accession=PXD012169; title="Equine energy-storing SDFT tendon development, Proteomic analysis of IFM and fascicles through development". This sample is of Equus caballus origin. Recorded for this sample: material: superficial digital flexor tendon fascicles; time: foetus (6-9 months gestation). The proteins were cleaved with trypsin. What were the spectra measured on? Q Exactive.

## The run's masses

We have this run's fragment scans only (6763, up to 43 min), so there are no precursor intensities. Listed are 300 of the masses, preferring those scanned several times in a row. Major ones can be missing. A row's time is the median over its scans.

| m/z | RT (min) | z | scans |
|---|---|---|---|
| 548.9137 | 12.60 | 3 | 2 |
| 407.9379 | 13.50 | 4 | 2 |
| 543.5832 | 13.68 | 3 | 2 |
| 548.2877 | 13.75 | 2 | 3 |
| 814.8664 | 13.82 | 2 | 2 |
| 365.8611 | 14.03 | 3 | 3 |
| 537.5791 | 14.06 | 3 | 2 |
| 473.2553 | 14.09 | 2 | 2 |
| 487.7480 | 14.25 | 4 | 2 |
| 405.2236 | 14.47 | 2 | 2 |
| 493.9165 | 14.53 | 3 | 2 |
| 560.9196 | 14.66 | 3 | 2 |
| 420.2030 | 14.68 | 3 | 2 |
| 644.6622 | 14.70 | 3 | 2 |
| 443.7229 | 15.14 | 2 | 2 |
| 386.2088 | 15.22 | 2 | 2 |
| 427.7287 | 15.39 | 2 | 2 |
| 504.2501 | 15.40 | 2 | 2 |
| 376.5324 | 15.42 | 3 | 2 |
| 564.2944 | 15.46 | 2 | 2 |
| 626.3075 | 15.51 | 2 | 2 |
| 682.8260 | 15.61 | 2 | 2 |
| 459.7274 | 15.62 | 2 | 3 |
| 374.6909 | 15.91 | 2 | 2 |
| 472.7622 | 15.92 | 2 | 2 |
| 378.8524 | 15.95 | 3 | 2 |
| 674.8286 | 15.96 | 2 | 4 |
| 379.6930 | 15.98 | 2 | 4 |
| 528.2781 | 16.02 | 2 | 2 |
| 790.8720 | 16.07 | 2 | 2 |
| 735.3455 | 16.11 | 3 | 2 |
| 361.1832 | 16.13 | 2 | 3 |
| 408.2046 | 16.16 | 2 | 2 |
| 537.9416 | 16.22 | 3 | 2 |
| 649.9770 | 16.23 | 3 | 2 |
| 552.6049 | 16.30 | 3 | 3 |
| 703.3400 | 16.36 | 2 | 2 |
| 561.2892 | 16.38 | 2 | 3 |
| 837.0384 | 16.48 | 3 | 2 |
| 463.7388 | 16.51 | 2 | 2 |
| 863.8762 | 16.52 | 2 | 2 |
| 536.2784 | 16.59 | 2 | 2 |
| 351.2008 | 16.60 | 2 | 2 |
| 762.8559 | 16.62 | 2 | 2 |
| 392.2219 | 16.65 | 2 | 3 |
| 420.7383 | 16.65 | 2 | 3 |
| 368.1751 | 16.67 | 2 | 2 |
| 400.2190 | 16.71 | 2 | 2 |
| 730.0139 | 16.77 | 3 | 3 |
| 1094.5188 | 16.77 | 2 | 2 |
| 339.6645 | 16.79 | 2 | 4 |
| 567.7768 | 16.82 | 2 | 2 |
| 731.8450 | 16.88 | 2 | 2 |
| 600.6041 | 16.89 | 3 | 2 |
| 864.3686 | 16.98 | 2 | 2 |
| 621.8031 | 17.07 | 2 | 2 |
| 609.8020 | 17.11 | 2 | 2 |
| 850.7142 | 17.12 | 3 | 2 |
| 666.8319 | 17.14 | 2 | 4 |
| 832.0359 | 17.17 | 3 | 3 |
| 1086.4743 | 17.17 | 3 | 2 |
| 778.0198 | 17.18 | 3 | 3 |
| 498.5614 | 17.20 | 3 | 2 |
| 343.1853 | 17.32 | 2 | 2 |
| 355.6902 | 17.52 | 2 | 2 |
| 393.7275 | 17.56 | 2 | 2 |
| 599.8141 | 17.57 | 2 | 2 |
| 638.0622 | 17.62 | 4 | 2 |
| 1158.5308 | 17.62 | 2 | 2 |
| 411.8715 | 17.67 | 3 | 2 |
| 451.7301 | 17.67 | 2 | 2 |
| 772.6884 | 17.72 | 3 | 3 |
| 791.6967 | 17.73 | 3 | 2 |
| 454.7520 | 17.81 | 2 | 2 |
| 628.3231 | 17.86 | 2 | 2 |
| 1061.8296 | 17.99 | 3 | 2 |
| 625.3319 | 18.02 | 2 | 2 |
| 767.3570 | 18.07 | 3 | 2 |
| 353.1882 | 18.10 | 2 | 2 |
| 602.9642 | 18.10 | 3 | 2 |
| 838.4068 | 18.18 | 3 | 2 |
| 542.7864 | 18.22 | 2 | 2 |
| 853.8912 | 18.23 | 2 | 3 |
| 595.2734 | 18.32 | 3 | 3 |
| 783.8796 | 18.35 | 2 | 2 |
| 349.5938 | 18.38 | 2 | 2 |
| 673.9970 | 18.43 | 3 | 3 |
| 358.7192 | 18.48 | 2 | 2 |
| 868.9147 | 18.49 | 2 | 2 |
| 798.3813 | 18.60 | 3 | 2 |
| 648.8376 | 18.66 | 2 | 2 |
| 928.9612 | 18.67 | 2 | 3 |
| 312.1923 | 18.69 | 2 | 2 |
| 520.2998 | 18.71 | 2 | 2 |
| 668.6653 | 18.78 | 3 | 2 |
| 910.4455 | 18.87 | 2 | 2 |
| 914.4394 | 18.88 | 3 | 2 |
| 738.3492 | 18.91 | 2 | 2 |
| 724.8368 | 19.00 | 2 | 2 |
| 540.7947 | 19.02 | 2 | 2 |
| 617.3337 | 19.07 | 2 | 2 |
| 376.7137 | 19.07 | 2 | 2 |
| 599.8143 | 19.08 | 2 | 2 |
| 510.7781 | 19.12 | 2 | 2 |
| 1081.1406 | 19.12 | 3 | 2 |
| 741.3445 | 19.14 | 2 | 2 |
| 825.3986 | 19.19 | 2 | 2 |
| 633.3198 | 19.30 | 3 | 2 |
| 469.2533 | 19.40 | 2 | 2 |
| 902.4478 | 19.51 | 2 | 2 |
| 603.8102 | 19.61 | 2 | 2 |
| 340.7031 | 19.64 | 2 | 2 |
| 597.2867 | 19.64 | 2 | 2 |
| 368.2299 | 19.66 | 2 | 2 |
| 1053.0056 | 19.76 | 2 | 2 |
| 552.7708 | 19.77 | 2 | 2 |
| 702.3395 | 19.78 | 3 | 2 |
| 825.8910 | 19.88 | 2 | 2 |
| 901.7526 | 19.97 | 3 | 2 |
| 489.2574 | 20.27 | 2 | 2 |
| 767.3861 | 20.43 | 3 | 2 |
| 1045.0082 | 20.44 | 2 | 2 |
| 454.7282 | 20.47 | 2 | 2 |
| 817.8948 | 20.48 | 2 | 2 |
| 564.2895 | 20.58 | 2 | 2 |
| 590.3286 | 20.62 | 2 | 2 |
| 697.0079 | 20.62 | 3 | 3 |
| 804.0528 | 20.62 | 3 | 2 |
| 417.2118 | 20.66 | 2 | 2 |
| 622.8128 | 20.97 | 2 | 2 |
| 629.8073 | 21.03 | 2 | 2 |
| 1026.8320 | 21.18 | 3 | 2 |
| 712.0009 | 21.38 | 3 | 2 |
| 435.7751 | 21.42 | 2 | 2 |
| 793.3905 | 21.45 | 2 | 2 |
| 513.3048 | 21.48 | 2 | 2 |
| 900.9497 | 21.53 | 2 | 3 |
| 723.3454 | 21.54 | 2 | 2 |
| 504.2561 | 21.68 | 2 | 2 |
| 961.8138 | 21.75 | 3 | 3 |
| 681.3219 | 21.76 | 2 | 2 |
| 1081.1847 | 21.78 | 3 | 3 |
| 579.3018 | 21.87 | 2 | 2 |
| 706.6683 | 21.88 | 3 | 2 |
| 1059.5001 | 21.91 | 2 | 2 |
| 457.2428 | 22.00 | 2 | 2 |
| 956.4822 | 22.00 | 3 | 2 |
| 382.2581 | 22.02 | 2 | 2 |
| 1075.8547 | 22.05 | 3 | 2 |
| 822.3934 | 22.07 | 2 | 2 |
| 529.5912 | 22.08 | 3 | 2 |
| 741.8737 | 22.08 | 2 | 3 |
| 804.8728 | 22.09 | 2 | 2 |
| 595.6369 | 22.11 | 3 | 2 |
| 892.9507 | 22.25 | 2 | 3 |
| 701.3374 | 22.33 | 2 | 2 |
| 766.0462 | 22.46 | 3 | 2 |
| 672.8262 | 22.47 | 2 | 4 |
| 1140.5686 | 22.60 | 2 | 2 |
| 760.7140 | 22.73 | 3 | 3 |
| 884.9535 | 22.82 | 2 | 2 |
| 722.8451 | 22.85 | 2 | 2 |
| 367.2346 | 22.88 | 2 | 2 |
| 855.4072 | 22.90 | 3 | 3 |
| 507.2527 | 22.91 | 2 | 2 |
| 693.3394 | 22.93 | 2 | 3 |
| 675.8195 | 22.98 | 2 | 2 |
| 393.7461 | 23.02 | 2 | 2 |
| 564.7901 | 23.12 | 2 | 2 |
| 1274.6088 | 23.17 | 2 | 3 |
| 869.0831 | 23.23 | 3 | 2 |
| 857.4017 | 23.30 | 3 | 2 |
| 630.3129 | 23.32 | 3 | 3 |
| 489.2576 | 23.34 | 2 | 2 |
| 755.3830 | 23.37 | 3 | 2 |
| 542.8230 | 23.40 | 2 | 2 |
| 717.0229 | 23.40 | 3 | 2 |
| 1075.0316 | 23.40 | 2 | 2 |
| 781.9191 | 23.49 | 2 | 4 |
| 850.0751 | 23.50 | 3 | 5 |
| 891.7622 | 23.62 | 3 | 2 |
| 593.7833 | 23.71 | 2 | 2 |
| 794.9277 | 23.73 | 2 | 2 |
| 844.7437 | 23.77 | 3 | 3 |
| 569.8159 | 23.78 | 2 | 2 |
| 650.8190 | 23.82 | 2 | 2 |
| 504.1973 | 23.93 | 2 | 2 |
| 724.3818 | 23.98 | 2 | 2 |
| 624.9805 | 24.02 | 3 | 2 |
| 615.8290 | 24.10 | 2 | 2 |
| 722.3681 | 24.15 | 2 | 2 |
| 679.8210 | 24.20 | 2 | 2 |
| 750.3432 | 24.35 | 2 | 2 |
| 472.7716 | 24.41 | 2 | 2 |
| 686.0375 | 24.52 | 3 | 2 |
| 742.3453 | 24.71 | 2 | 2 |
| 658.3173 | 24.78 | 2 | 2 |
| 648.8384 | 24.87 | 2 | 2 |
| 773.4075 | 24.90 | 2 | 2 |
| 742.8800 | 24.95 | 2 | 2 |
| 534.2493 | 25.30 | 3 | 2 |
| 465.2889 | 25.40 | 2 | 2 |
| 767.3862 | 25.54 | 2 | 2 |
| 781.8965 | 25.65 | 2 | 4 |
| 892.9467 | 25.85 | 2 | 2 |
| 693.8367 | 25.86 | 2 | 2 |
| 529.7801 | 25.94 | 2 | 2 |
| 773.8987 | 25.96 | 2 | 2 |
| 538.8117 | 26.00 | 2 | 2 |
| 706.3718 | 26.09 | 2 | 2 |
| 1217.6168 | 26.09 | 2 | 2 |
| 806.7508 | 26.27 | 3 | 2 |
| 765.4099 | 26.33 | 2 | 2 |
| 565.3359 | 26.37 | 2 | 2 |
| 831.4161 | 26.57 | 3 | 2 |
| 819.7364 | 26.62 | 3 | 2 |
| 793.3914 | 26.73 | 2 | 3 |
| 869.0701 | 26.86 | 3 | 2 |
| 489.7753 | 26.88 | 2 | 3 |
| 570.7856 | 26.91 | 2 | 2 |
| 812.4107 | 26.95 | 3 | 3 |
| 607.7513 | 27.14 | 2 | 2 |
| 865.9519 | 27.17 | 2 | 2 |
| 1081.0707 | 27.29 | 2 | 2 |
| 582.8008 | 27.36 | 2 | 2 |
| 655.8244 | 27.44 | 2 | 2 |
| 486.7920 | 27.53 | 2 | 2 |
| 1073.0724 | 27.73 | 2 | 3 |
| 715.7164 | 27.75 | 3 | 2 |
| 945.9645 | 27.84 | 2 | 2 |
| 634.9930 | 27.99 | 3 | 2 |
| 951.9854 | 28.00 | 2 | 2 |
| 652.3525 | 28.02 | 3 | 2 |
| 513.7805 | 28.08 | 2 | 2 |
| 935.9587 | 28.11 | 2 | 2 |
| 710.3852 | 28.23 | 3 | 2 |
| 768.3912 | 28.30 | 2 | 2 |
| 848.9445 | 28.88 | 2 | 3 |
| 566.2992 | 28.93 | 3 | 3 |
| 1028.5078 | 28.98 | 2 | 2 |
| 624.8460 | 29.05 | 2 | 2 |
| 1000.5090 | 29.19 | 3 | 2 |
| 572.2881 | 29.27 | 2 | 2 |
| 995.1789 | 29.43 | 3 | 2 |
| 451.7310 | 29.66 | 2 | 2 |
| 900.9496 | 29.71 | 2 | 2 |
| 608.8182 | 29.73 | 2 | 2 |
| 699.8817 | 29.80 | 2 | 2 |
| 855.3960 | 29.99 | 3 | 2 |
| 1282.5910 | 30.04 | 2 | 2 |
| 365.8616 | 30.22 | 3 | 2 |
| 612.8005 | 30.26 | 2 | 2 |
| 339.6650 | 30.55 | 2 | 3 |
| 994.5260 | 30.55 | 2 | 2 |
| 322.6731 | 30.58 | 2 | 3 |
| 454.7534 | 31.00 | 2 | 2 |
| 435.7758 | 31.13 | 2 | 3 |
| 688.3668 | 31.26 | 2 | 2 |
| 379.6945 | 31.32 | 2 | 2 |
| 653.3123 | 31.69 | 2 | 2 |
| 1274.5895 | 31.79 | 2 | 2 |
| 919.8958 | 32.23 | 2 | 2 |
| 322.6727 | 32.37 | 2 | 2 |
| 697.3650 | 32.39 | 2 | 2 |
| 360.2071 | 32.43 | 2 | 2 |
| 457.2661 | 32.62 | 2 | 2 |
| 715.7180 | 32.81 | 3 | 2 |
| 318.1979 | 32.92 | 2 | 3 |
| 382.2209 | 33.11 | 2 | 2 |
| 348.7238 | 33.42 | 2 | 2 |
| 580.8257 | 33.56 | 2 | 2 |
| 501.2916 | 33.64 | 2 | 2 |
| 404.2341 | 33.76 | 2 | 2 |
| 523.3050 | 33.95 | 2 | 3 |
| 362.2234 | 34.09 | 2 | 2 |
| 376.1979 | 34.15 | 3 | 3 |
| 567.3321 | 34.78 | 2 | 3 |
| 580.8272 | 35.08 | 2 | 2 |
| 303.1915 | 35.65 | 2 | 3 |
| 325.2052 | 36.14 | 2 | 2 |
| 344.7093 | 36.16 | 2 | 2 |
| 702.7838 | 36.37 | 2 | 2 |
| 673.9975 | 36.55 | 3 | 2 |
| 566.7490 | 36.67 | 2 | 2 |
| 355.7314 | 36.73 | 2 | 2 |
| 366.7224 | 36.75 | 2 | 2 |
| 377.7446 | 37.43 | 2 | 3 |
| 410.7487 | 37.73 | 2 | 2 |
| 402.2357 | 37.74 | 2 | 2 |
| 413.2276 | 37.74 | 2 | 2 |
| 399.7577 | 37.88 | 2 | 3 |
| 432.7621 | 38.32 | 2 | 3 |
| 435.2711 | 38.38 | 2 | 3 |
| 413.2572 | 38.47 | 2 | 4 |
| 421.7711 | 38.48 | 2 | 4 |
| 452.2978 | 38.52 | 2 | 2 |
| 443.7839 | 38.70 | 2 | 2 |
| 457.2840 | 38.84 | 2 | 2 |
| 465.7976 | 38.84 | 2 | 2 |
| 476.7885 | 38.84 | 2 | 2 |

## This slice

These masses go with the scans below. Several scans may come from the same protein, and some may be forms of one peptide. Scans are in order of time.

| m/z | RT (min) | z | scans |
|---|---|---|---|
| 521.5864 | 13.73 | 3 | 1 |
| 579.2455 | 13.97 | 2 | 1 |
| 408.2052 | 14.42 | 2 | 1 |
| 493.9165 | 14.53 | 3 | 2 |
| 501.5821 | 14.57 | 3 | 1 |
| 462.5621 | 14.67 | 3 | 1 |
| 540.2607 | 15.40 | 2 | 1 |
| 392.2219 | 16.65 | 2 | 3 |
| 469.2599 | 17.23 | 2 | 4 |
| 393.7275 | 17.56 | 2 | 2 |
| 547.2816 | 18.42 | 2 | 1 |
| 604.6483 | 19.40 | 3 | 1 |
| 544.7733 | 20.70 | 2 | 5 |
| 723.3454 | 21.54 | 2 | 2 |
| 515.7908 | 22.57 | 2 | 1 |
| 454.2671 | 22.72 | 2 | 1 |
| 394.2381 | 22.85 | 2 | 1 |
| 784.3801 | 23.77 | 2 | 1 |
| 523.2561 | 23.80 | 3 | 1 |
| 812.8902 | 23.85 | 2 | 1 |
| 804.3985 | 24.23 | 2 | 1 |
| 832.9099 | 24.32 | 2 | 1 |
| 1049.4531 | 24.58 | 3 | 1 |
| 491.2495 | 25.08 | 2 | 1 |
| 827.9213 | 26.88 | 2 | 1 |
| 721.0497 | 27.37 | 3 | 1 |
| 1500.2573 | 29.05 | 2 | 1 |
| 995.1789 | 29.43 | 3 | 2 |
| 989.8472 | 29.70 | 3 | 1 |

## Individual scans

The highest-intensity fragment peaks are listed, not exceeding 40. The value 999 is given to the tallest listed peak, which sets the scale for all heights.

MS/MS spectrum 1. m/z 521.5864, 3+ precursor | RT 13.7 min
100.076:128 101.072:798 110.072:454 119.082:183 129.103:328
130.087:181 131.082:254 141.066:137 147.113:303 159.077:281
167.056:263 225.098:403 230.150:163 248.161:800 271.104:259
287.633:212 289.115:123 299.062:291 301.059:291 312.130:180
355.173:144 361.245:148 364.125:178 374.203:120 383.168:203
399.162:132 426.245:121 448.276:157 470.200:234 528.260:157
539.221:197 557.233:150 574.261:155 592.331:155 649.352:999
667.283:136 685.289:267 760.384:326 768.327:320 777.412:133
Annotated peaks: {"101.072": "imm Q", "110.072": "imm H", "129.103": "y1-18", "130.087": "y1-17", "131.082": "a2", "141.066": "b2-18", "147.113": "y1", "159.077": "b2", "225.098": "int. SH", "230.150": "y2-18", "248.161": "y2", "289.115": "int. GGSS", "312.130": "int. SSH", "355.173": "a4", "361.245": "y3", "383.168": "b4", "399.162": "int. SSHS", "448.276": "y4", "470.200": "b5", "539.221": "b6-18", "557.233": "b6", "592.331": "y6", "649.352": "y7", "667.283": "b7-18", "685.289": "b7", "760.384": "y8-17", "768.327": "b8-18", "777.412": "y8"}
Call: ASSHSSQTQGGSSITK, 99%
Protein: Prelamin-A/C (LMNA, A0A9L0R6R8)

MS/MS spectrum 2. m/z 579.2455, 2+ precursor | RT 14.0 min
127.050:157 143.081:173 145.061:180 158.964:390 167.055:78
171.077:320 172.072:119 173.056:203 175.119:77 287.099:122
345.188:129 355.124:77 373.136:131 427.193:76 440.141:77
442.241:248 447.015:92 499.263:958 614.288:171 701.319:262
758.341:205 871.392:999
Annotated peaks: {"143.081": "int. P(+15.99)G-28", "145.061": "a2", "171.077": "int. P(+15.99)G", "172.072": "int. GN", "173.056": "b2", "175.119": "y1", "287.099": "b3", "345.188": "y3", "373.136": "int. P(+15.99)GSD", "427.193": "y9-18^2+", "440.141": "b5-17", "442.241": "y4", "499.263": "y5", "614.288": "y6", "701.319": "y7", "758.341": "y8", "871.392": "y9"}
Call: DGNP(+15.99)GSDGPP(+15.99)GR, 75%
Protein: Collagen type I alpha 2 chain (COL1A2, F6RTI8), if the peptide is right

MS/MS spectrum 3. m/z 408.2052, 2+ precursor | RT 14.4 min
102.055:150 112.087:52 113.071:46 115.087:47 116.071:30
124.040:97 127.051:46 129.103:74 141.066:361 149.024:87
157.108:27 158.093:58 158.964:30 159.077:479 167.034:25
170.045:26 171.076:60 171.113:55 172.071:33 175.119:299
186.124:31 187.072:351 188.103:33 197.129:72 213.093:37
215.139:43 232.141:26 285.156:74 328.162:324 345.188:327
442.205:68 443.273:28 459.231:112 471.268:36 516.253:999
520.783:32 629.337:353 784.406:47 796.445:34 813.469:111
Annotated peaks: {"102.055": "imm E", "112.087": "imm R-17", "157.108": "y1-18", "158.093": "y1-17", "159.077": "a2", "171.076": "int. P(+15.99)G", "171.113": "int. IG", "172.071": "int. GN", "175.119": "y1", "187.072": "b2", "232.141": "y2", "285.156": "int. IGN", "328.162": "y3-17", "345.188": "y3", "442.205": "y4-17", "459.231": "y4", "516.253": "y5", "629.337": "y6"}
Call: GEIGNP(+15.99)GR, 90%
Protein: Collagen type I alpha 2 chain (COL1A2, F6RTI8)

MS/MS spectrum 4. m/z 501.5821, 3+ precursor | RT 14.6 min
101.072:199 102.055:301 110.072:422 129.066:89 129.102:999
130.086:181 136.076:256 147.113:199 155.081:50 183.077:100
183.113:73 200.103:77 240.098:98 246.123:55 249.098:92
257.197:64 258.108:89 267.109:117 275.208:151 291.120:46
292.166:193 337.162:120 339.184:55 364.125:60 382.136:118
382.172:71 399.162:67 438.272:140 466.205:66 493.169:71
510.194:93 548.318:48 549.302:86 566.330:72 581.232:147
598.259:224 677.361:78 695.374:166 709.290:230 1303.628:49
Annotated peaks: {"101.072": "imm Q", "102.055": "imm E", "110.072": "imm H", "129.102": "y1-18", "130.086": "y1-17", "136.076": "imm Y", "147.113": "y1", "183.077": "b2-17", "200.103": "b2", "240.098": "int. EQ-18", "249.098": "int. HE-18", "257.197": "y2-18", "258.108": "int. EQ", "267.109": "int. HE", "275.208": "y2", "291.120": "b5^2+", "292.166": "int. YK", "337.162": "b3", "339.184": "y5-18^2+", "364.125": "int. HED-18", "382.136": "int. HED", "438.272": "y3", "466.205": "b4", "510.194": "int. QHED", "548.318": "y4-18", "549.302": "y4-17", "566.330": "y4", "581.232": "b5", "677.361": "y5-18", "695.374": "y5", "709.290": "b6", "1303.628": "y10"}
Call: AQHEDQVEQYKK, 99%
Protein: Prelamin-A/C (LMNA, A0A9L0R6R8)

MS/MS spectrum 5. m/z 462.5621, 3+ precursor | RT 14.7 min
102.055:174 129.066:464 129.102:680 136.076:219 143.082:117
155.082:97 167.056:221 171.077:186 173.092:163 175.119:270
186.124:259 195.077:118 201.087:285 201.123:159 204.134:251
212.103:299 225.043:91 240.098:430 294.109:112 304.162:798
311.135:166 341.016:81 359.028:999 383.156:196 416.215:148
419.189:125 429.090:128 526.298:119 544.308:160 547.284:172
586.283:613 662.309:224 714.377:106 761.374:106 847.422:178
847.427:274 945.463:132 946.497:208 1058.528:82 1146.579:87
Annotated peaks: {"102.055": "imm E", "175.119": "y1", "212.103": "a2", "240.098": "b2", "294.109": "b3-17", "304.162": "y2", "311.135": "b3", "419.189": "y3", "547.284": "y4", "662.309": "y5", "847.427": "y7", "946.497": "y8", "1146.579": "y10"}
Call: (-17.03)-QQAEVGKDKDER, 99%
Protein: Protein 4.1 (EPB41L2, A0A3Q2LMX0)

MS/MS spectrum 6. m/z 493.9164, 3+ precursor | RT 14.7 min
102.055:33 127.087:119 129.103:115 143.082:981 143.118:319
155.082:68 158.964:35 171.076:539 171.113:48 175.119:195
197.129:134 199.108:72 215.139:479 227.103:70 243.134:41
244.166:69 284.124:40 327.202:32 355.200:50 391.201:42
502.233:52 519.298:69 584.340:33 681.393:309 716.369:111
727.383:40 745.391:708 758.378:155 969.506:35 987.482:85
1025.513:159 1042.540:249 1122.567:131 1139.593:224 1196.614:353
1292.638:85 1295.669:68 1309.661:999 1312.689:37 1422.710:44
Annotated peaks: {"127.087": "int. GP-28", "143.082": "a2", "143.118": "int. GI-28", "155.082": "int. GP", "171.076": "b2", "171.113": "int. GI", "175.119": "y1", "199.108": "int. P(+15.99)P(+15.99)-28", "227.103": "int. P(+15.99)P(+15.99)", "284.124": "b3", "716.369": "y7", "1025.513": "y10-17", "1042.540": "y10", "1122.567": "y11-17", "1139.593": "y11", "1196.614": "y12", "1292.638": "y13-17", "1309.661": "y13", "1422.710": "y14"}
Call: GP(+15.99)P(+15.99)GPP(+15.99)GRP(+15.99)GNSGIR, 75%
Protein: Collagen alpha-1(XII) chain (COL12A1, A0A3Q2HPX3), if the peptide is right

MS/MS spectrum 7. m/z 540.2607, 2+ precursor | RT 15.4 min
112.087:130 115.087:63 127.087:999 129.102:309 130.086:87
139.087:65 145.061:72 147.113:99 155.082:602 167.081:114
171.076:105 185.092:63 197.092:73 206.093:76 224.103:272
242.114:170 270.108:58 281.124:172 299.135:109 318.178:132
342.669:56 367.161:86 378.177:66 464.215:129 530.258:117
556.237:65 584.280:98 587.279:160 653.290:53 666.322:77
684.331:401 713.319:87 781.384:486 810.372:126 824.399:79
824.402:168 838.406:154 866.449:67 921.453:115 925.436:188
Annotated peaks: {"127.087": "a2", "129.102": "y1-18", "130.086": "y1-17", "145.061": "int. SG", "147.113": "y1", "155.082": "b2", "167.081": "int. PS-18", "185.092": "int. PS", "224.103": "b3-18", "242.114": "b3", "270.108": "int. GPD", "281.124": "b4-18", "299.135": "b4", "318.178": "y3", "342.669": "y7^2+", "367.161": "int. PGPD", "378.177": "b5-18", "464.215": "int. PPGPD", "530.258": "y5", "587.279": "y6", "666.322": "y7-18", "684.331": "y7", "781.384": "y8", "838.406": "y9", "925.436": "y10"}
Call: GPSGPPGPDGNK, 99%
Protein: Collagen type I alpha 2 chain (COL1A2, F6RTI8)

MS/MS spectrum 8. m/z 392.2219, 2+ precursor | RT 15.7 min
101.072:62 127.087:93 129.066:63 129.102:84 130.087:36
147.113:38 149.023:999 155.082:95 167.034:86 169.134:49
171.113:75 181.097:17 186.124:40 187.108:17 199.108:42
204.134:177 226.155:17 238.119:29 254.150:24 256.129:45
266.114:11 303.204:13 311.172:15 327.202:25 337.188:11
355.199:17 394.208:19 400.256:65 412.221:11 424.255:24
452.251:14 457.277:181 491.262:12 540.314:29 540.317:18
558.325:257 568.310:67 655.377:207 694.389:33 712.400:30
Annotated peaks: {"101.072": "a2", "129.066": "b2", "129.102": "y1-18", "130.087": "y1-17", "147.113": "y1", "186.124": "y2-18", "187.108": "y2-17", "204.134": "y2", "238.119": "int. GPT-18", "254.150": "int. GPV", "256.129": "int. GPT", "303.204": "y3", "311.172": "int. GPVG", "355.199": "int. TGPV", "400.256": "y4", "452.251": "int. PTGPV", "457.277": "y5", "540.314": "y6-18", "558.325": "y6", "655.377": "y7", "694.389": "y8-18", "712.400": "y8"}
Call: AGPTGPVGK, 99%
Protein: Collagen type I alpha 2 chain (COL1A2, F6RTI8)

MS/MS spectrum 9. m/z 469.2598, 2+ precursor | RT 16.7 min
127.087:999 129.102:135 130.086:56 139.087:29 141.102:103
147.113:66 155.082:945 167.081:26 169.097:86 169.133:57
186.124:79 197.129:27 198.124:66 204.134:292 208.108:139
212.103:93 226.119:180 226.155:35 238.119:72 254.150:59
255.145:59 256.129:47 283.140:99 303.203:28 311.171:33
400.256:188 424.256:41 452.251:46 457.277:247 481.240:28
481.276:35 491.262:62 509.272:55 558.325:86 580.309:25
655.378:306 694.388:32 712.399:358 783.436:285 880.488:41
Relative to scan 8, this peptide measures about 154.08 Da heavier. The peaks in common include that scan's y1, y2, y3, y4, y5, y6, y7 and y8. Moved by the same mass: that scan's b2 to 283.140 (b4 here).
Annotated peaks: {"127.087": "a2", "129.102": "y1-18", "130.086": "y1-17", "141.102": "int. PA-28", "147.113": "y1", "155.082": "b2", "169.097": "int. PA", "169.133": "int. PV-28", "186.124": "y2-18", "197.129": "int. PV", "198.124": "a3", "204.134": "y2", "208.108": "b3-18", "226.119": "b3", "238.119": "int. GPT-18", "254.150": "int. GPV", "255.145": "a4", "256.129": "int. GPT", "283.140": "b4", "303.203": "y3", "311.171": "int. GPVG", "400.256": "y4", "452.251": "int. PTGPV", "457.277": "y5", "481.240": "b6", "509.272": "int. PTGPVG", "558.325": "y6", "655.378": "y7", "694.388": "y8-18", "712.399": "y8", "783.436": "y9", "880.488": "y10"}
Call: GPAGPTGPVGK, 99%
Protein: Collagen type I alpha 2 chain (COL1A2, F6RTI8)

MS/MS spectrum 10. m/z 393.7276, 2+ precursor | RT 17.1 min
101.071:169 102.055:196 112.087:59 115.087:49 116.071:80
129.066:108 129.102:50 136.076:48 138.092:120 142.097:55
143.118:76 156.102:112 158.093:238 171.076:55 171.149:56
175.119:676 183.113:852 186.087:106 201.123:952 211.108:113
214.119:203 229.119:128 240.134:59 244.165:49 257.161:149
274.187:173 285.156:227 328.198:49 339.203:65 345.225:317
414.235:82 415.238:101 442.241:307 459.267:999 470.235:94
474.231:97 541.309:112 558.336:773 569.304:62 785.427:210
Annotated peaks: {"102.055": "a1", "112.087": "imm R-17", "158.093": "y1-17", "175.119": "y1", "186.087": "int. NA", "201.123": "a2", "211.108": "b2-18", "214.119": "int. VN", "229.119": "b2", "257.161": "y2-17", "274.187": "y2", "285.156": "int. VNA", "328.198": "y3-17", "345.225": "y3", "442.241": "y4-17", "459.267": "y4", "541.309": "y5-17", "558.336": "y5"}
Call: EVVNAVR, 98%
Protein: Collagen alpha-3(VI) chain (COL6A3, A0A5F5PTP6)

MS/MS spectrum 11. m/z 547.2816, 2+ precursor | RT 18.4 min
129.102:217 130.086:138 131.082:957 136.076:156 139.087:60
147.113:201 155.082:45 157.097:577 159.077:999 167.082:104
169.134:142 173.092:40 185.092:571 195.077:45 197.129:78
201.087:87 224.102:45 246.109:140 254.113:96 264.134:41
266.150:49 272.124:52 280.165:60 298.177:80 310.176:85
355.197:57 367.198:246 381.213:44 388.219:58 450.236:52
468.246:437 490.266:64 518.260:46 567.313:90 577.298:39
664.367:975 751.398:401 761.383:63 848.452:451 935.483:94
Annotated peaks: {"129.102": "y1-18", "130.086": "y1-17", "131.082": "a2", "136.076": "imm Y", "147.113": "y1", "157.097": "int. SP-28", "159.077": "b2", "167.082": "int. SP-18", "169.134": "int. PV-28", "185.092": "int. SP", "197.129": "int. PV", "246.109": "b3", "254.113": "int. SPS-18", "272.124": "int. SPS", "280.165": "int. PVT-18", "298.177": "int. PVT", "310.176": "y2", "355.197": "int. PVTG", "367.198": "y3", "381.213": "int. PSPV", "450.236": "y4-18", "468.246": "y4", "518.260": "int. PVTGY", "567.313": "y5", "664.367": "y6", "751.398": "y7", "848.452": "y8", "935.483": "y9"}
Call: SASPSPVTGYK, 99%
Protein: Collagen alpha-1(XII) chain (COL12A1, A0A3Q2HPX3)

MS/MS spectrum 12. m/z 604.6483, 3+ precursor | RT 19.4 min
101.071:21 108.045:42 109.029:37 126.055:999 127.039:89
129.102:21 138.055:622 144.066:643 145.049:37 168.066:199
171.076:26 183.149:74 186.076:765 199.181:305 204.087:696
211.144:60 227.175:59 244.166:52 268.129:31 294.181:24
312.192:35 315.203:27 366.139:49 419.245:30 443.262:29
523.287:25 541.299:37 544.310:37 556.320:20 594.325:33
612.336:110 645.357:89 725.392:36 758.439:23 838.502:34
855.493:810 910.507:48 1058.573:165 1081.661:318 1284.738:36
Annotated peaks: {"101.071": "imm Q", "129.102": "y1-18", "138.055": "ox HexNAc fragment", "144.066": "ox HexNAc fragment", "168.066": "ox HexNAc-2H2O", "183.149": "int. IP-28", "186.076": "ox HexNAc-H2O", "199.181": "a2", "204.087": "ox HexNAc", "211.144": "int. IP", "227.175": "b2", "244.166": "y2", "294.181": "int. PLT-18", "312.192": "int. PLT", "315.203": "y3", "366.139": "ox HexHexNAc", "419.245": "y8-18^2+", "443.262": "y4", "541.299": "int. PLTTQ", "544.310": "y5", "612.336": "int. PLTTQA", "645.357": "y6", "758.439": "y7", "838.502": "b8", "855.493": "y8", "1081.661": "Y0", "1284.738": "Y1"}
Call: LIPLTTQAPK + O-linked sugar of composition HexNAc2Hex2 (+730.264 Da) (site open), 90%
Protein: Collagen alpha-1(XII) chain (COL12A1, A0A3Q2HPX3)

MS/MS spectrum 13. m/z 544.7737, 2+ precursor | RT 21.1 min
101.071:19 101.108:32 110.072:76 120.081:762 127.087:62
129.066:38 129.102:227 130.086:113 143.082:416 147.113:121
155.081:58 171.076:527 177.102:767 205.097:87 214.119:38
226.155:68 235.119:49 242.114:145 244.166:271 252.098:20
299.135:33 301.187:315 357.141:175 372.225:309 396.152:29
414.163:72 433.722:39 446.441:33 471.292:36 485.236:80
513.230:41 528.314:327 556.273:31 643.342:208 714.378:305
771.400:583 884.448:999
Annotated peaks: no assignments
Call: no confident match

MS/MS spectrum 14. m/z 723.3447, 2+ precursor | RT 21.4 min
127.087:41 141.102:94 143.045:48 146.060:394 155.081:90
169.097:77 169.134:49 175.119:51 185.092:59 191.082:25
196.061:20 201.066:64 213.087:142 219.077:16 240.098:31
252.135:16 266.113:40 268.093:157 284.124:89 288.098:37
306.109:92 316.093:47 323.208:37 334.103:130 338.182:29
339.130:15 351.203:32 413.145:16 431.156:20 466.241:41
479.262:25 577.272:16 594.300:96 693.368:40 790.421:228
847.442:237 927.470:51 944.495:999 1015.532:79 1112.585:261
Annotated peaks: {"127.087": "int. PG-28", "141.102": "int. PA-28", "155.081": "int. PG", "169.097": "int. PA", "175.119": "y1", "185.092": "int. DP-28", "191.082": "a1", "213.087": "int. DP", "252.135": "int. PGP", "284.124": "int. DPA", "306.109": "a2", "316.093": "b2-18", "334.103": "b2", "338.182": "y2", "351.203": "int. PGPV", "413.145": "b3-18", "431.156": "b3", "466.241": "y3", "479.262": "int. PGPVQ", "577.272": "y4-17", "594.300": "y4", "693.368": "y5", "790.421": "y6", "847.442": "y7", "927.470": "y8-17", "944.495": "y8", "1015.532": "y9", "1112.585": "y10"}
Call: W(+31.99)DPAPGPVQQYR, 90%
Protein: Collagen alpha-1(XII) chain (COL12A1, A0A3Q2HPX3)

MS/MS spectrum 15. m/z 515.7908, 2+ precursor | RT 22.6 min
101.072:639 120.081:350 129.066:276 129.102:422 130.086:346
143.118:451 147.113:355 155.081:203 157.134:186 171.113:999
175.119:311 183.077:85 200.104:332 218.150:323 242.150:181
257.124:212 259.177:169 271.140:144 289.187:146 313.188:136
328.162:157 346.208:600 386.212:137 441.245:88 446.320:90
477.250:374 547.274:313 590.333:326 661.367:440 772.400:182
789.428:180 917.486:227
Annotated peaks: {"101.072": "imm Q", "129.066": "int. GA", "129.102": "y1-18", "130.086": "y1-17", "143.118": "a2", "147.113": "y1", "171.113": "b2", "200.104": "int. AQ", "218.150": "y2", "242.150": "b3", "257.124": "int. GAQ", "271.140": "int. AQA", "289.187": "y3", "313.188": "int. QAL", "328.162": "int. GAQA", "346.208": "y4", "441.245": "b5", "477.250": "y5", "590.333": "y6", "661.367": "y7", "772.400": "y8-17", "789.428": "y8", "917.486": "y10"}
Call: LGAQALMGAAK, 99%
Protein: Pyrroline-5-carboxylate reductase (PYCR1, A0A3Q2HE24)

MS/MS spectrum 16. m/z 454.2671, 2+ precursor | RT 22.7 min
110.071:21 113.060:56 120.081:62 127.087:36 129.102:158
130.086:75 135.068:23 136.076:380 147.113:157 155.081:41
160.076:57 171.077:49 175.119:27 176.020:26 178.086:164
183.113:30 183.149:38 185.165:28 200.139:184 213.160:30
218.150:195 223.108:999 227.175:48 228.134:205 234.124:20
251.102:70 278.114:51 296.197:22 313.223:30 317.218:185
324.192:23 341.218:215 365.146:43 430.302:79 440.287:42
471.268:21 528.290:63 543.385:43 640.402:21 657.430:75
Annotated peaks: {"129.102": "y1-18", "130.086": "y1-17", "136.076": "imm Y", "147.113": "y1", "185.165": "int. IV-28", "200.139": "y2-18", "213.160": "int. IV", "218.150": "y2", "223.108": "a2", "227.175": "int. LI", "228.134": "int. NL", "251.102": "b2", "278.114": "int. YN", "317.218": "y3", "341.218": "int. NLI", "365.146": "b3", "430.302": "y4", "440.287": "int. NLIV", "543.385": "y5", "640.402": "y6-17", "657.430": "y6"}
Call: SYNLIVAK, 99%
Protein: Protein 4.1 (EPB41L2, A0A3Q2LMX0)

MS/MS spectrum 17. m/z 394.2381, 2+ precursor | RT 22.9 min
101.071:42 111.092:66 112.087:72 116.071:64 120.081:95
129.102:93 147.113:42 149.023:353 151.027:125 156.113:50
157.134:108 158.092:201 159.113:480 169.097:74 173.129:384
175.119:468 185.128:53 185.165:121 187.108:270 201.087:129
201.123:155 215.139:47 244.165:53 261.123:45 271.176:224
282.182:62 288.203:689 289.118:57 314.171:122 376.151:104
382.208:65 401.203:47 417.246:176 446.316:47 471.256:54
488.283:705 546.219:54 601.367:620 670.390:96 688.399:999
Annotated peaks: {"112.087": "imm R-17", "157.134": "int. LA-28", "158.092": "y1-17", "159.113": "a2", "169.097": "b2-18", "173.129": "int. SL-28", "175.119": "y1", "185.128": "int. LA", "187.108": "b2", "201.087": "int. AE", "201.123": "int. SL", "271.176": "y2-17", "282.182": "b3-18", "288.203": "y2", "314.171": "int. LAE", "401.203": "int. SLAE", "417.246": "y3", "471.256": "y4-17", "488.283": "y4", "601.367": "y5", "670.390": "y6-18", "688.399": "y6"}
Call: VSLAELR, 99%
Protein: Reticulocalbin-3 (RCN3, F6Q6A8)

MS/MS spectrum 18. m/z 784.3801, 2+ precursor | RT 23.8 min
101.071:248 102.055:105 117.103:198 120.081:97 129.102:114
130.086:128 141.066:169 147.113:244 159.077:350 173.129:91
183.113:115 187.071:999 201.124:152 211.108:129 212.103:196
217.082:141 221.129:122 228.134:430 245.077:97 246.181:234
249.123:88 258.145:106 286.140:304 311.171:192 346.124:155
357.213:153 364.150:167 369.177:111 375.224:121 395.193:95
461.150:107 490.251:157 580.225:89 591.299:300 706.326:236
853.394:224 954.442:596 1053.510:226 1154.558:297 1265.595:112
Annotated peaks: {"101.071": "imm Q", "102.055": "imm E", "120.081": "imm F", "129.102": "y1-18", "130.086": "y1-17", "147.113": "y1", "159.077": "a2", "173.129": "int. TV-28", "183.113": "int. TV-18", "187.071": "b2", "201.124": "int. TV", "217.082": "int. DT", "221.129": "int. TF-28", "228.134": "int. VQ", "245.077": "int. DE", "246.181": "y2", "249.123": "int. TF", "258.145": "a3", "286.140": "b3", "346.124": "int. TDE", "357.213": "y3-18", "364.150": "int. TFD", "375.224": "y3", "461.150": "int. DTDE", "490.251": "y4", "591.299": "y5", "706.326": "y6", "853.394": "y7", "954.442": "y8", "1053.510": "y9", "1154.558": "y10", "1265.595": "y11-17"}
Call: GEVQTVTFDTDEVK, 99%
Protein: Collagen alpha-1(XII) chain (COL12A1, A0A3Q2HPX3)

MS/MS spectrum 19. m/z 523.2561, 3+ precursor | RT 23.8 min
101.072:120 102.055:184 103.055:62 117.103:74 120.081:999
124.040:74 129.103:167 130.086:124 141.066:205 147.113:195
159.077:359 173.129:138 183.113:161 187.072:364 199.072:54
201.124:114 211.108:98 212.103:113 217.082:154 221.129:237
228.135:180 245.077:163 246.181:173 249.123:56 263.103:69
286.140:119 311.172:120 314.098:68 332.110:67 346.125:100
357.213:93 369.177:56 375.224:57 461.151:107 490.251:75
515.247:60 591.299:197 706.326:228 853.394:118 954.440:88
The same neutral mass as scan 18, at another charge and at about the same time. The peaks in common include scan 18's y1, y2, y3, y4, y5, y6, y7 and y8.
Annotated peaks: {"101.072": "imm Q", "102.055": "imm E", "120.081": "imm F", "129.103": "y1-18", "130.086": "y1-17", "147.113": "y1", "159.077": "a2", "173.129": "int. TV-28", "183.113": "int. TV-18", "187.072": "b2", "199.072": "int. DT-18", "201.124": "int. TV", "217.082": "int. DT", "221.129": "int. TF-28", "228.135": "int. VQ", "245.077": "int. DE", "246.181": "y2", "249.123": "int. TF", "263.103": "int. FD", "286.140": "b3", "314.098": "int. DTD-18", "332.110": "int. DTD", "346.125": "int. TDE", "357.213": "y3-18", "375.224": "y3", "461.151": "int. DTDE", "490.251": "y4", "515.247": "b5", "591.299": "y5", "706.326": "y6", "853.394": "y7", "954.440": "y8"}
Call: GEVQTVTFDTDEVK, 99%
Protein: Collagen alpha-1(XII) chain (COL12A1, A0A3Q2HPX3)

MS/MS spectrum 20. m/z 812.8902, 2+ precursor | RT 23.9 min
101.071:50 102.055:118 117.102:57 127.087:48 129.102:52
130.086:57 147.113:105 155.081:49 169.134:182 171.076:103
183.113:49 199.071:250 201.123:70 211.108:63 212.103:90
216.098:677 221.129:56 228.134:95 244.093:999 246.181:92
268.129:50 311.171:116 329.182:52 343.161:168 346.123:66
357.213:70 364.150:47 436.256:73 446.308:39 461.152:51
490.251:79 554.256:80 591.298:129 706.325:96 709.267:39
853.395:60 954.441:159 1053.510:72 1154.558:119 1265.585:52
Compared with scan 19, this peptide measures about 57.02 Da heavier. Shared peaks include scan 19's y1, y2, y4, y5, y6, y7 and y8. Shifted by that mass: that scan's b2 to 244.093, b3 to 343.161.
Annotated peaks: {"101.071": "imm Q", "102.055": "imm E", "129.102": "y1-18", "130.086": "y1-17", "147.113": "y1", "183.113": "int. TV-18", "201.123": "int. TV", "216.098": "a2", "228.134": "int. VQ", "244.093": "b2", "246.181": "y2", "311.171": "int. VQT-18", "329.182": "int. VQT", "343.161": "b3", "346.123": "int. TDE", "357.213": "y3-18", "364.150": "int. TFD", "461.152": "int. DTDE", "490.251": "y4", "554.256": "b5-18", "591.298": "y5", "706.325": "y6", "853.395": "y7", "954.441": "y8", "1053.510": "y9", "1154.558": "y10", "1265.585": "y11-17"}
Call: (+57.02)-GEVQTVTFDTDEVK, 70%
Protein: Collagen alpha-1(XII) chain (COL12A1, A0A3Q2HPX3), if the peptide is right

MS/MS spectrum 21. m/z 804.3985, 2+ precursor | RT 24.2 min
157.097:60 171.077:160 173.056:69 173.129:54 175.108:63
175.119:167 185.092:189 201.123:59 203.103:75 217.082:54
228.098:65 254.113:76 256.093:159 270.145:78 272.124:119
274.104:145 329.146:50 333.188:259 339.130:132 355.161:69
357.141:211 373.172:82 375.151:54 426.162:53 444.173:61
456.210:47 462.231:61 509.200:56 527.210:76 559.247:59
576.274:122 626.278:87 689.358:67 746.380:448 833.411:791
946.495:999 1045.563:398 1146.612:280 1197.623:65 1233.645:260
Annotated peaks: {"173.056": "b2", "173.129": "int. TV-28", "175.108": "int. TT-28", "175.119": "y1", "185.092": "int. TT-18", "201.123": "int. TV", "203.103": "int. TT", "217.082": "int. DT", "256.093": "b3-18", "274.104": "b3", "333.188": "y3", "357.141": "b4-18", "375.151": "b4", "444.173": "b5-18", "462.231": "y4", "559.247": "y5-17", "576.274": "y5", "689.358": "y6", "746.380": "y7", "833.411": "y8", "946.495": "y9", "1045.563": "y10", "1146.612": "y11", "1233.645": "y12"}
Call: GDTTSTVLSGLNEGTR, 99%
Protein: Collagen alpha-1(XII) chain (COL12A1, A0A3Q2HPX3)

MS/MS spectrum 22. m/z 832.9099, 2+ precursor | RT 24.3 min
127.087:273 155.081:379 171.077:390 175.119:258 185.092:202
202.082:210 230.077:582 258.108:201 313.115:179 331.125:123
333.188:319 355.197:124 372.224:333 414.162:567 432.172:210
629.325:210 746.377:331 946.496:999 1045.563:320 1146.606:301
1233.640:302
Compared with scan 21, the neutral mass is about 57.02 Da heavier. The peaks in common include scan 21's y1, y3, y7, y9, y10, y11 and y12. Shifted by that mass: that scan's b2 to 230.077, b3 to 331.125, b4 to 432.172.
Annotated peaks: {"175.119": "y1", "202.082": "a2", "230.077": "b2", "313.115": "b3-18", "331.125": "b3", "333.188": "y3", "414.162": "b4-18", "432.172": "b4", "746.377": "y7", "946.496": "y9", "1045.563": "y10", "1146.606": "y11", "1233.640": "y12"}
Call: (+57.02)-GDTTSTVLSGLNEGTR, 75%
Protein: Collagen alpha-1(XII) chain (COL12A1, A0A3Q2HPX3), if the peptide is right

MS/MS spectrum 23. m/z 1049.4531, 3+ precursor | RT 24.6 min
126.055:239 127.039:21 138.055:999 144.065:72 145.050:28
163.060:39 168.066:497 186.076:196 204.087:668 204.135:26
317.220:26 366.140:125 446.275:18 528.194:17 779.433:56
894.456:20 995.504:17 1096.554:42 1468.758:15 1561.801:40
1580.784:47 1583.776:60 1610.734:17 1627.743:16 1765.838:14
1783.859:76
Annotated peaks: {"138.055": "ox HexNAc fragment", "144.065": "ox HexNAc fragment", "168.066": "ox HexNAc-2H2O", "186.076": "ox HexNAc-H2O", "204.087": "ox HexNAc", "204.135": "y2", "317.220": "y3", "366.140": "ox HexHexNAc", "528.194": "ox Hex2HexNAc", "779.433": "y7", "894.456": "y8", "995.504": "y9", "1096.554": "y10", "1580.784": "Y0", "1783.859": "Y1"}
Call: EAGNITTDGYEILGK plus an N-glycan near 1566 Da; its composition is open, 90%
Protein: Collagen alpha-1(XII) chain (COL12A1, A0A3Q2HPX3)

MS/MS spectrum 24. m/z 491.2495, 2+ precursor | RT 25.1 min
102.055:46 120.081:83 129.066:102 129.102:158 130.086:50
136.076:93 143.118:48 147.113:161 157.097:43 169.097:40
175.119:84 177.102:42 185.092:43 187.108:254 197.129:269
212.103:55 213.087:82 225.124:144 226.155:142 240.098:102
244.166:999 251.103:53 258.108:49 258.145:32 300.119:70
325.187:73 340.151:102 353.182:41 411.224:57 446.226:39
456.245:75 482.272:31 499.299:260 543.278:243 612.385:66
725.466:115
Annotated peaks: {"129.102": "y1-18", "130.086": "y1-17", "147.113": "y1", "157.097": "int. SP-28", "169.097": "int. VS-18", "185.092": "int. SP", "187.108": "int. VS", "197.129": "a2", "213.087": "int. PD", "225.124": "b2", "226.155": "y2-18", "244.166": "y2", "300.119": "int. SPD", "340.151": "b3", "456.245": "y4", "543.278": "y5"}
Call: (-17.03)-QLDVSPDPK, 99%
Protein: Collagen alpha-3(VI) chain (COL6A3, A0A5F5PTP6)

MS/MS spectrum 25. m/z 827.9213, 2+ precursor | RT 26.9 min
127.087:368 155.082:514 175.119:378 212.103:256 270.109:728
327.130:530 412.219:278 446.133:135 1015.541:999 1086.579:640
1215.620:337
Annotated peaks: {"127.087": "a2", "155.082": "b2", "175.119": "y1", "212.103": "b3", "270.109": "int. PGD", "327.130": "b4", "1015.541": "y9", "1086.579": "y10", "1215.620": "y11"}
Call: GPGDLEAPSN(+0.98)LVISER, 75%
Protein: Collagen alpha-1(XII) chain (COL12A1, A0A3Q2HPX3), if the peptide is right

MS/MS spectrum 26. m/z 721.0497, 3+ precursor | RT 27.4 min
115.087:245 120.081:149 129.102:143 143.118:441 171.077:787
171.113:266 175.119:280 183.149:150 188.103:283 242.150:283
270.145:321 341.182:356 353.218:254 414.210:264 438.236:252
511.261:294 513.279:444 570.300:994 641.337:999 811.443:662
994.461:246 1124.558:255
Annotated peaks: {"143.118": "a2", "171.077": "int. P(+15.99)G", "171.113": "b2", "175.119": "y1", "242.150": "int. GIA", "270.145": "int. P(+15.99)GV", "341.182": "b4", "513.279": "y5", "570.300": "y6", "641.337": "y7", "811.443": "y9", "1124.558": "b13"}
Call: GLP(+15.99)GVAGSLGEP(+15.99)GP(+15.99)LGIAGPP(+15.99)GAR, 35%
Protein: Collagen type I alpha 2 chain (COL1A2, F6RTI8), if the peptide is right

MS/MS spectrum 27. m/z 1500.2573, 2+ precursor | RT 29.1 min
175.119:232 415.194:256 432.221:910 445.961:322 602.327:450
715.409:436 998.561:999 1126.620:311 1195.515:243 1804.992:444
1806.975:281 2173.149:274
Annotated peaks: {"175.119": "y1", "415.194": "y4-17", "432.221": "y4", "602.327": "y6", "715.409": "y7", "998.561": "y10", "1126.620": "y12", "1195.515": "b14", "1804.992": "y19", "2173.149": "y23"}
Call: GPSGEP(+15.99)GTAGPP(+15.99)GTP(+15.99)GPQGLLGAP(+15.99)GILGLP(+15.99)GSR, 30%
Protein: Collagen type I alpha 2 chain (COL1A2, F6RTI8), if the peptide is right

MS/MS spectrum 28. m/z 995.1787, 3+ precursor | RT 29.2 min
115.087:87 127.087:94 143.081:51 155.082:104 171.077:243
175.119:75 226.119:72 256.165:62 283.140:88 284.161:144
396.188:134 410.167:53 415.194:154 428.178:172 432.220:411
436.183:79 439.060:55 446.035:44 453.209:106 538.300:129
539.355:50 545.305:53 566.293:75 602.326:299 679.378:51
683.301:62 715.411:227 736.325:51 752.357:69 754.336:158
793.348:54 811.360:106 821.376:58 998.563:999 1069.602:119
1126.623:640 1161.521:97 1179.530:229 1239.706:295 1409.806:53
Annotated peaks: {"127.087": "a2", "143.081": "int. P(+15.99)G-28", "155.082": "b2", "171.077": "int. P(+15.99)G", "175.119": "y1", "226.119": "int. PQ", "283.140": "int. GPQ", "284.161": "int. P(+15.99)GI", "396.188": "int. P(+15.99)GPQ", "410.167": "b5-18", "415.194": "y4-17", "428.178": "b5", "432.220": "y4", "453.209": "int. P(+15.99)GPQG", "545.305": "y5", "566.293": "int. P(+15.99)GPQGL", "602.326": "y6", "683.301": "b8", "715.411": "y7", "736.325": "b9-18", "754.336": "b9", "793.348": "b10-18", "811.360": "b10", "998.563": "y10", "1069.602": "y11", "1126.623": "y12", "1161.521": "b14-18", "1179.530": "b14", "1239.706": "y13", "1409.806": "y15"}
Call: GPSGEPGTAGPP(+15.99)GTP(+15.99)GPQGLLGAP(+15.99)GILGLP(+15.99)GSR, 65%
Protein: Collagen type I alpha 2 chain (COL1A2, F6RTI8), if the peptide is right

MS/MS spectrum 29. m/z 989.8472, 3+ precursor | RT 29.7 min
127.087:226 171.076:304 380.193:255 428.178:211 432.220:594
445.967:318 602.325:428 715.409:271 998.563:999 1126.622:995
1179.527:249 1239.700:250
Annotated peaks: {"127.087": "a2", "171.076": "int. P(+15.99)G", "380.193": "int. PGPQ", "428.178": "b5", "432.220": "y4", "602.325": "y6", "715.409": "y7", "998.563": "y10", "1126.622": "y12", "1179.527": "b14", "1239.700": "y13"}
Call: GPSGEP(+15.99)GTAGPPGTPGPQGLLGAP(+15.99)GILGLP(+15.99)GSR, 20%; alternatively GPSGEPGTAGPP(+15.99)GTPGPQGLLGAP(+15.99)GILGLP(+15.99)GSR, 20%
Positional isomers that this scan does not fully resolve.
Protein: Collagen type I alpha 2 chain (COL1A2, F6RTI8), if the peptide is right

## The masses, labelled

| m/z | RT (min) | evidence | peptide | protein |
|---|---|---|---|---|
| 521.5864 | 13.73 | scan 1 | ASSHSSQTQGGSSITK | LMNA |
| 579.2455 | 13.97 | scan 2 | DGNP(+15.99)GSDGPP(+15.99)GR (uncertain) | COL1A2, if the peptide is right |
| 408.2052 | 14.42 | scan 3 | GEIGNP(+15.99)GR | COL1A2 |
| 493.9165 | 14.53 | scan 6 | GP(+15.99)P(+15.99)GPP(+15.99)GRP(+15.99)GNSGIR (uncertain) | COL12A1, if the peptide is right |
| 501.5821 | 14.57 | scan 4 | AQHEDQVEQYKK | LMNA |
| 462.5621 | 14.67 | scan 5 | (-17.03)-QQAEVGKDKDER | EPB41L2 |
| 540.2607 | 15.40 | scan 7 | GPSGPPGPDGNK | COL1A2 |
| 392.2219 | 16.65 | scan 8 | AGPTGPVGK | COL1A2 |
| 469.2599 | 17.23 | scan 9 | GPAGPTGPVGK | COL1A2 |
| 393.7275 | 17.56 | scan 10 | EVVNAVR | COL6A3 |
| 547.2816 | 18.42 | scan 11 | SASPSPVTGYK | COL12A1 |
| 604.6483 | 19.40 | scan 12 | LIPLTTQAPK with O-linked sugar of composition HexNAc2Hex2 (+730.264 Da); the site is not settled | COL12A1 |
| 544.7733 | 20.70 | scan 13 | not assigned | - |
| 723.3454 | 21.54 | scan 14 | W(+31.99)DPAPGPVQQYR | COL12A1 |
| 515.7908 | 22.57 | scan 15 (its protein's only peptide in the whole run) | LGAQALMGAAK | PYCR1 (rests on one peptide) |
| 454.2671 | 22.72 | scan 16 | SYNLIVAK | EPB41L2 |
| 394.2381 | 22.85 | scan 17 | VSLAELR | RCN3 |
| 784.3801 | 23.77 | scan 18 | GEVQTVTFDTDEVK | COL12A1 |
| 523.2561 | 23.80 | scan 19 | GEVQTVTFDTDEVK | COL12A1 |
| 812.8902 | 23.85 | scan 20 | (+57.02)-GEVQTVTFDTDEVK (uncertain) | COL12A1, if the peptide is right |
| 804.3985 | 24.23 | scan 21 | GDTTSTVLSGLNEGTR | COL12A1 |
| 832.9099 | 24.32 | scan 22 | (+57.02)-GDTTSTVLSGLNEGTR (uncertain) | COL12A1, if the peptide is right |
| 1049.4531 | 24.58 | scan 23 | EAGNITTDGYEILGK plus an N-glycan near 1566 Da; its composition is open | COL12A1 |
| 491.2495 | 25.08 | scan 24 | (-17.03)-QLDVSPDPK | COL6A3 |
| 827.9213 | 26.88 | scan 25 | GPGDLEAPSN(+0.98)LVISER (uncertain) | COL12A1, if the peptide is right |
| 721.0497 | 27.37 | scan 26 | GLP(+15.99)GVAGSLGEP(+15.99)GP(+15.99)LGIAGPP(+15.99)GAR (only a guess) | COL1A2, if the peptide is right |
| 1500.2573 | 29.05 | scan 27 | GPSGEP(+15.99)GTAGPP(+15.99)GTP(+15.99)GPQGLLGAP(+15.99)GILGLP(+15.99)GSR (only a guess) | COL1A2, if the peptide is right |
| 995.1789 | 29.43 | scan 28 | GPSGEPGTAGPP(+15.99)GTP(+15.99)GPQGLLGAP(+15.99)GILGLP(+15.99)GSR (uncertain) | COL1A2, if the peptide is right |
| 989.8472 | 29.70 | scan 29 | GPSGEP(+15.99)GTAGPPGTPGPQGLLGAP(+15.99)GILGLP(+15.99)GSR (only a guess) | COL1A2, if the peptide is right |

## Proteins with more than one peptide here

- Scans 1 and 4: 2 peptides of Prelamin-A/C (LMNA, A0A9L0R6R8). These scans cover residues 250-261 and 402-417 of its 675 residues.
- Scans 3, 7, 8 and 9: 4 peptides of Collagen type I alpha 2 chain (COL1A2, F6RTI8). These scans cover residues 608-619, 662-669 and 1052-1062 of its 1364 residues. Scans 2, 26, 27, 28 and 29 may belong here too.
- Scans 5 and 16: 2 peptides of Protein 4.1 (EPB41L2, A0A3Q2LMX0). These scans cover residues 87-94 and 794-805 of its 1105 residues.
- Scans 10 and 24: 2 peptides of Collagen alpha-3(VI) chain (COL6A3, A0A5F5PTP6). These scans cover residues 613-619 and 2754-2762 of its 3273 residues.
- Scans 11, 12, 14, 18, 19, 21 and 23: 6 peptides of Collagen alpha-1(XII) chain (COL12A1, A0A3Q2HPX3). These scans cover residues 355-365, 863-878, 1746-1755, 1956-1967, 2630-2643 and 2678-2692 of its 3120 residues. Scans 6, 20, 22 and 25 may belong here too.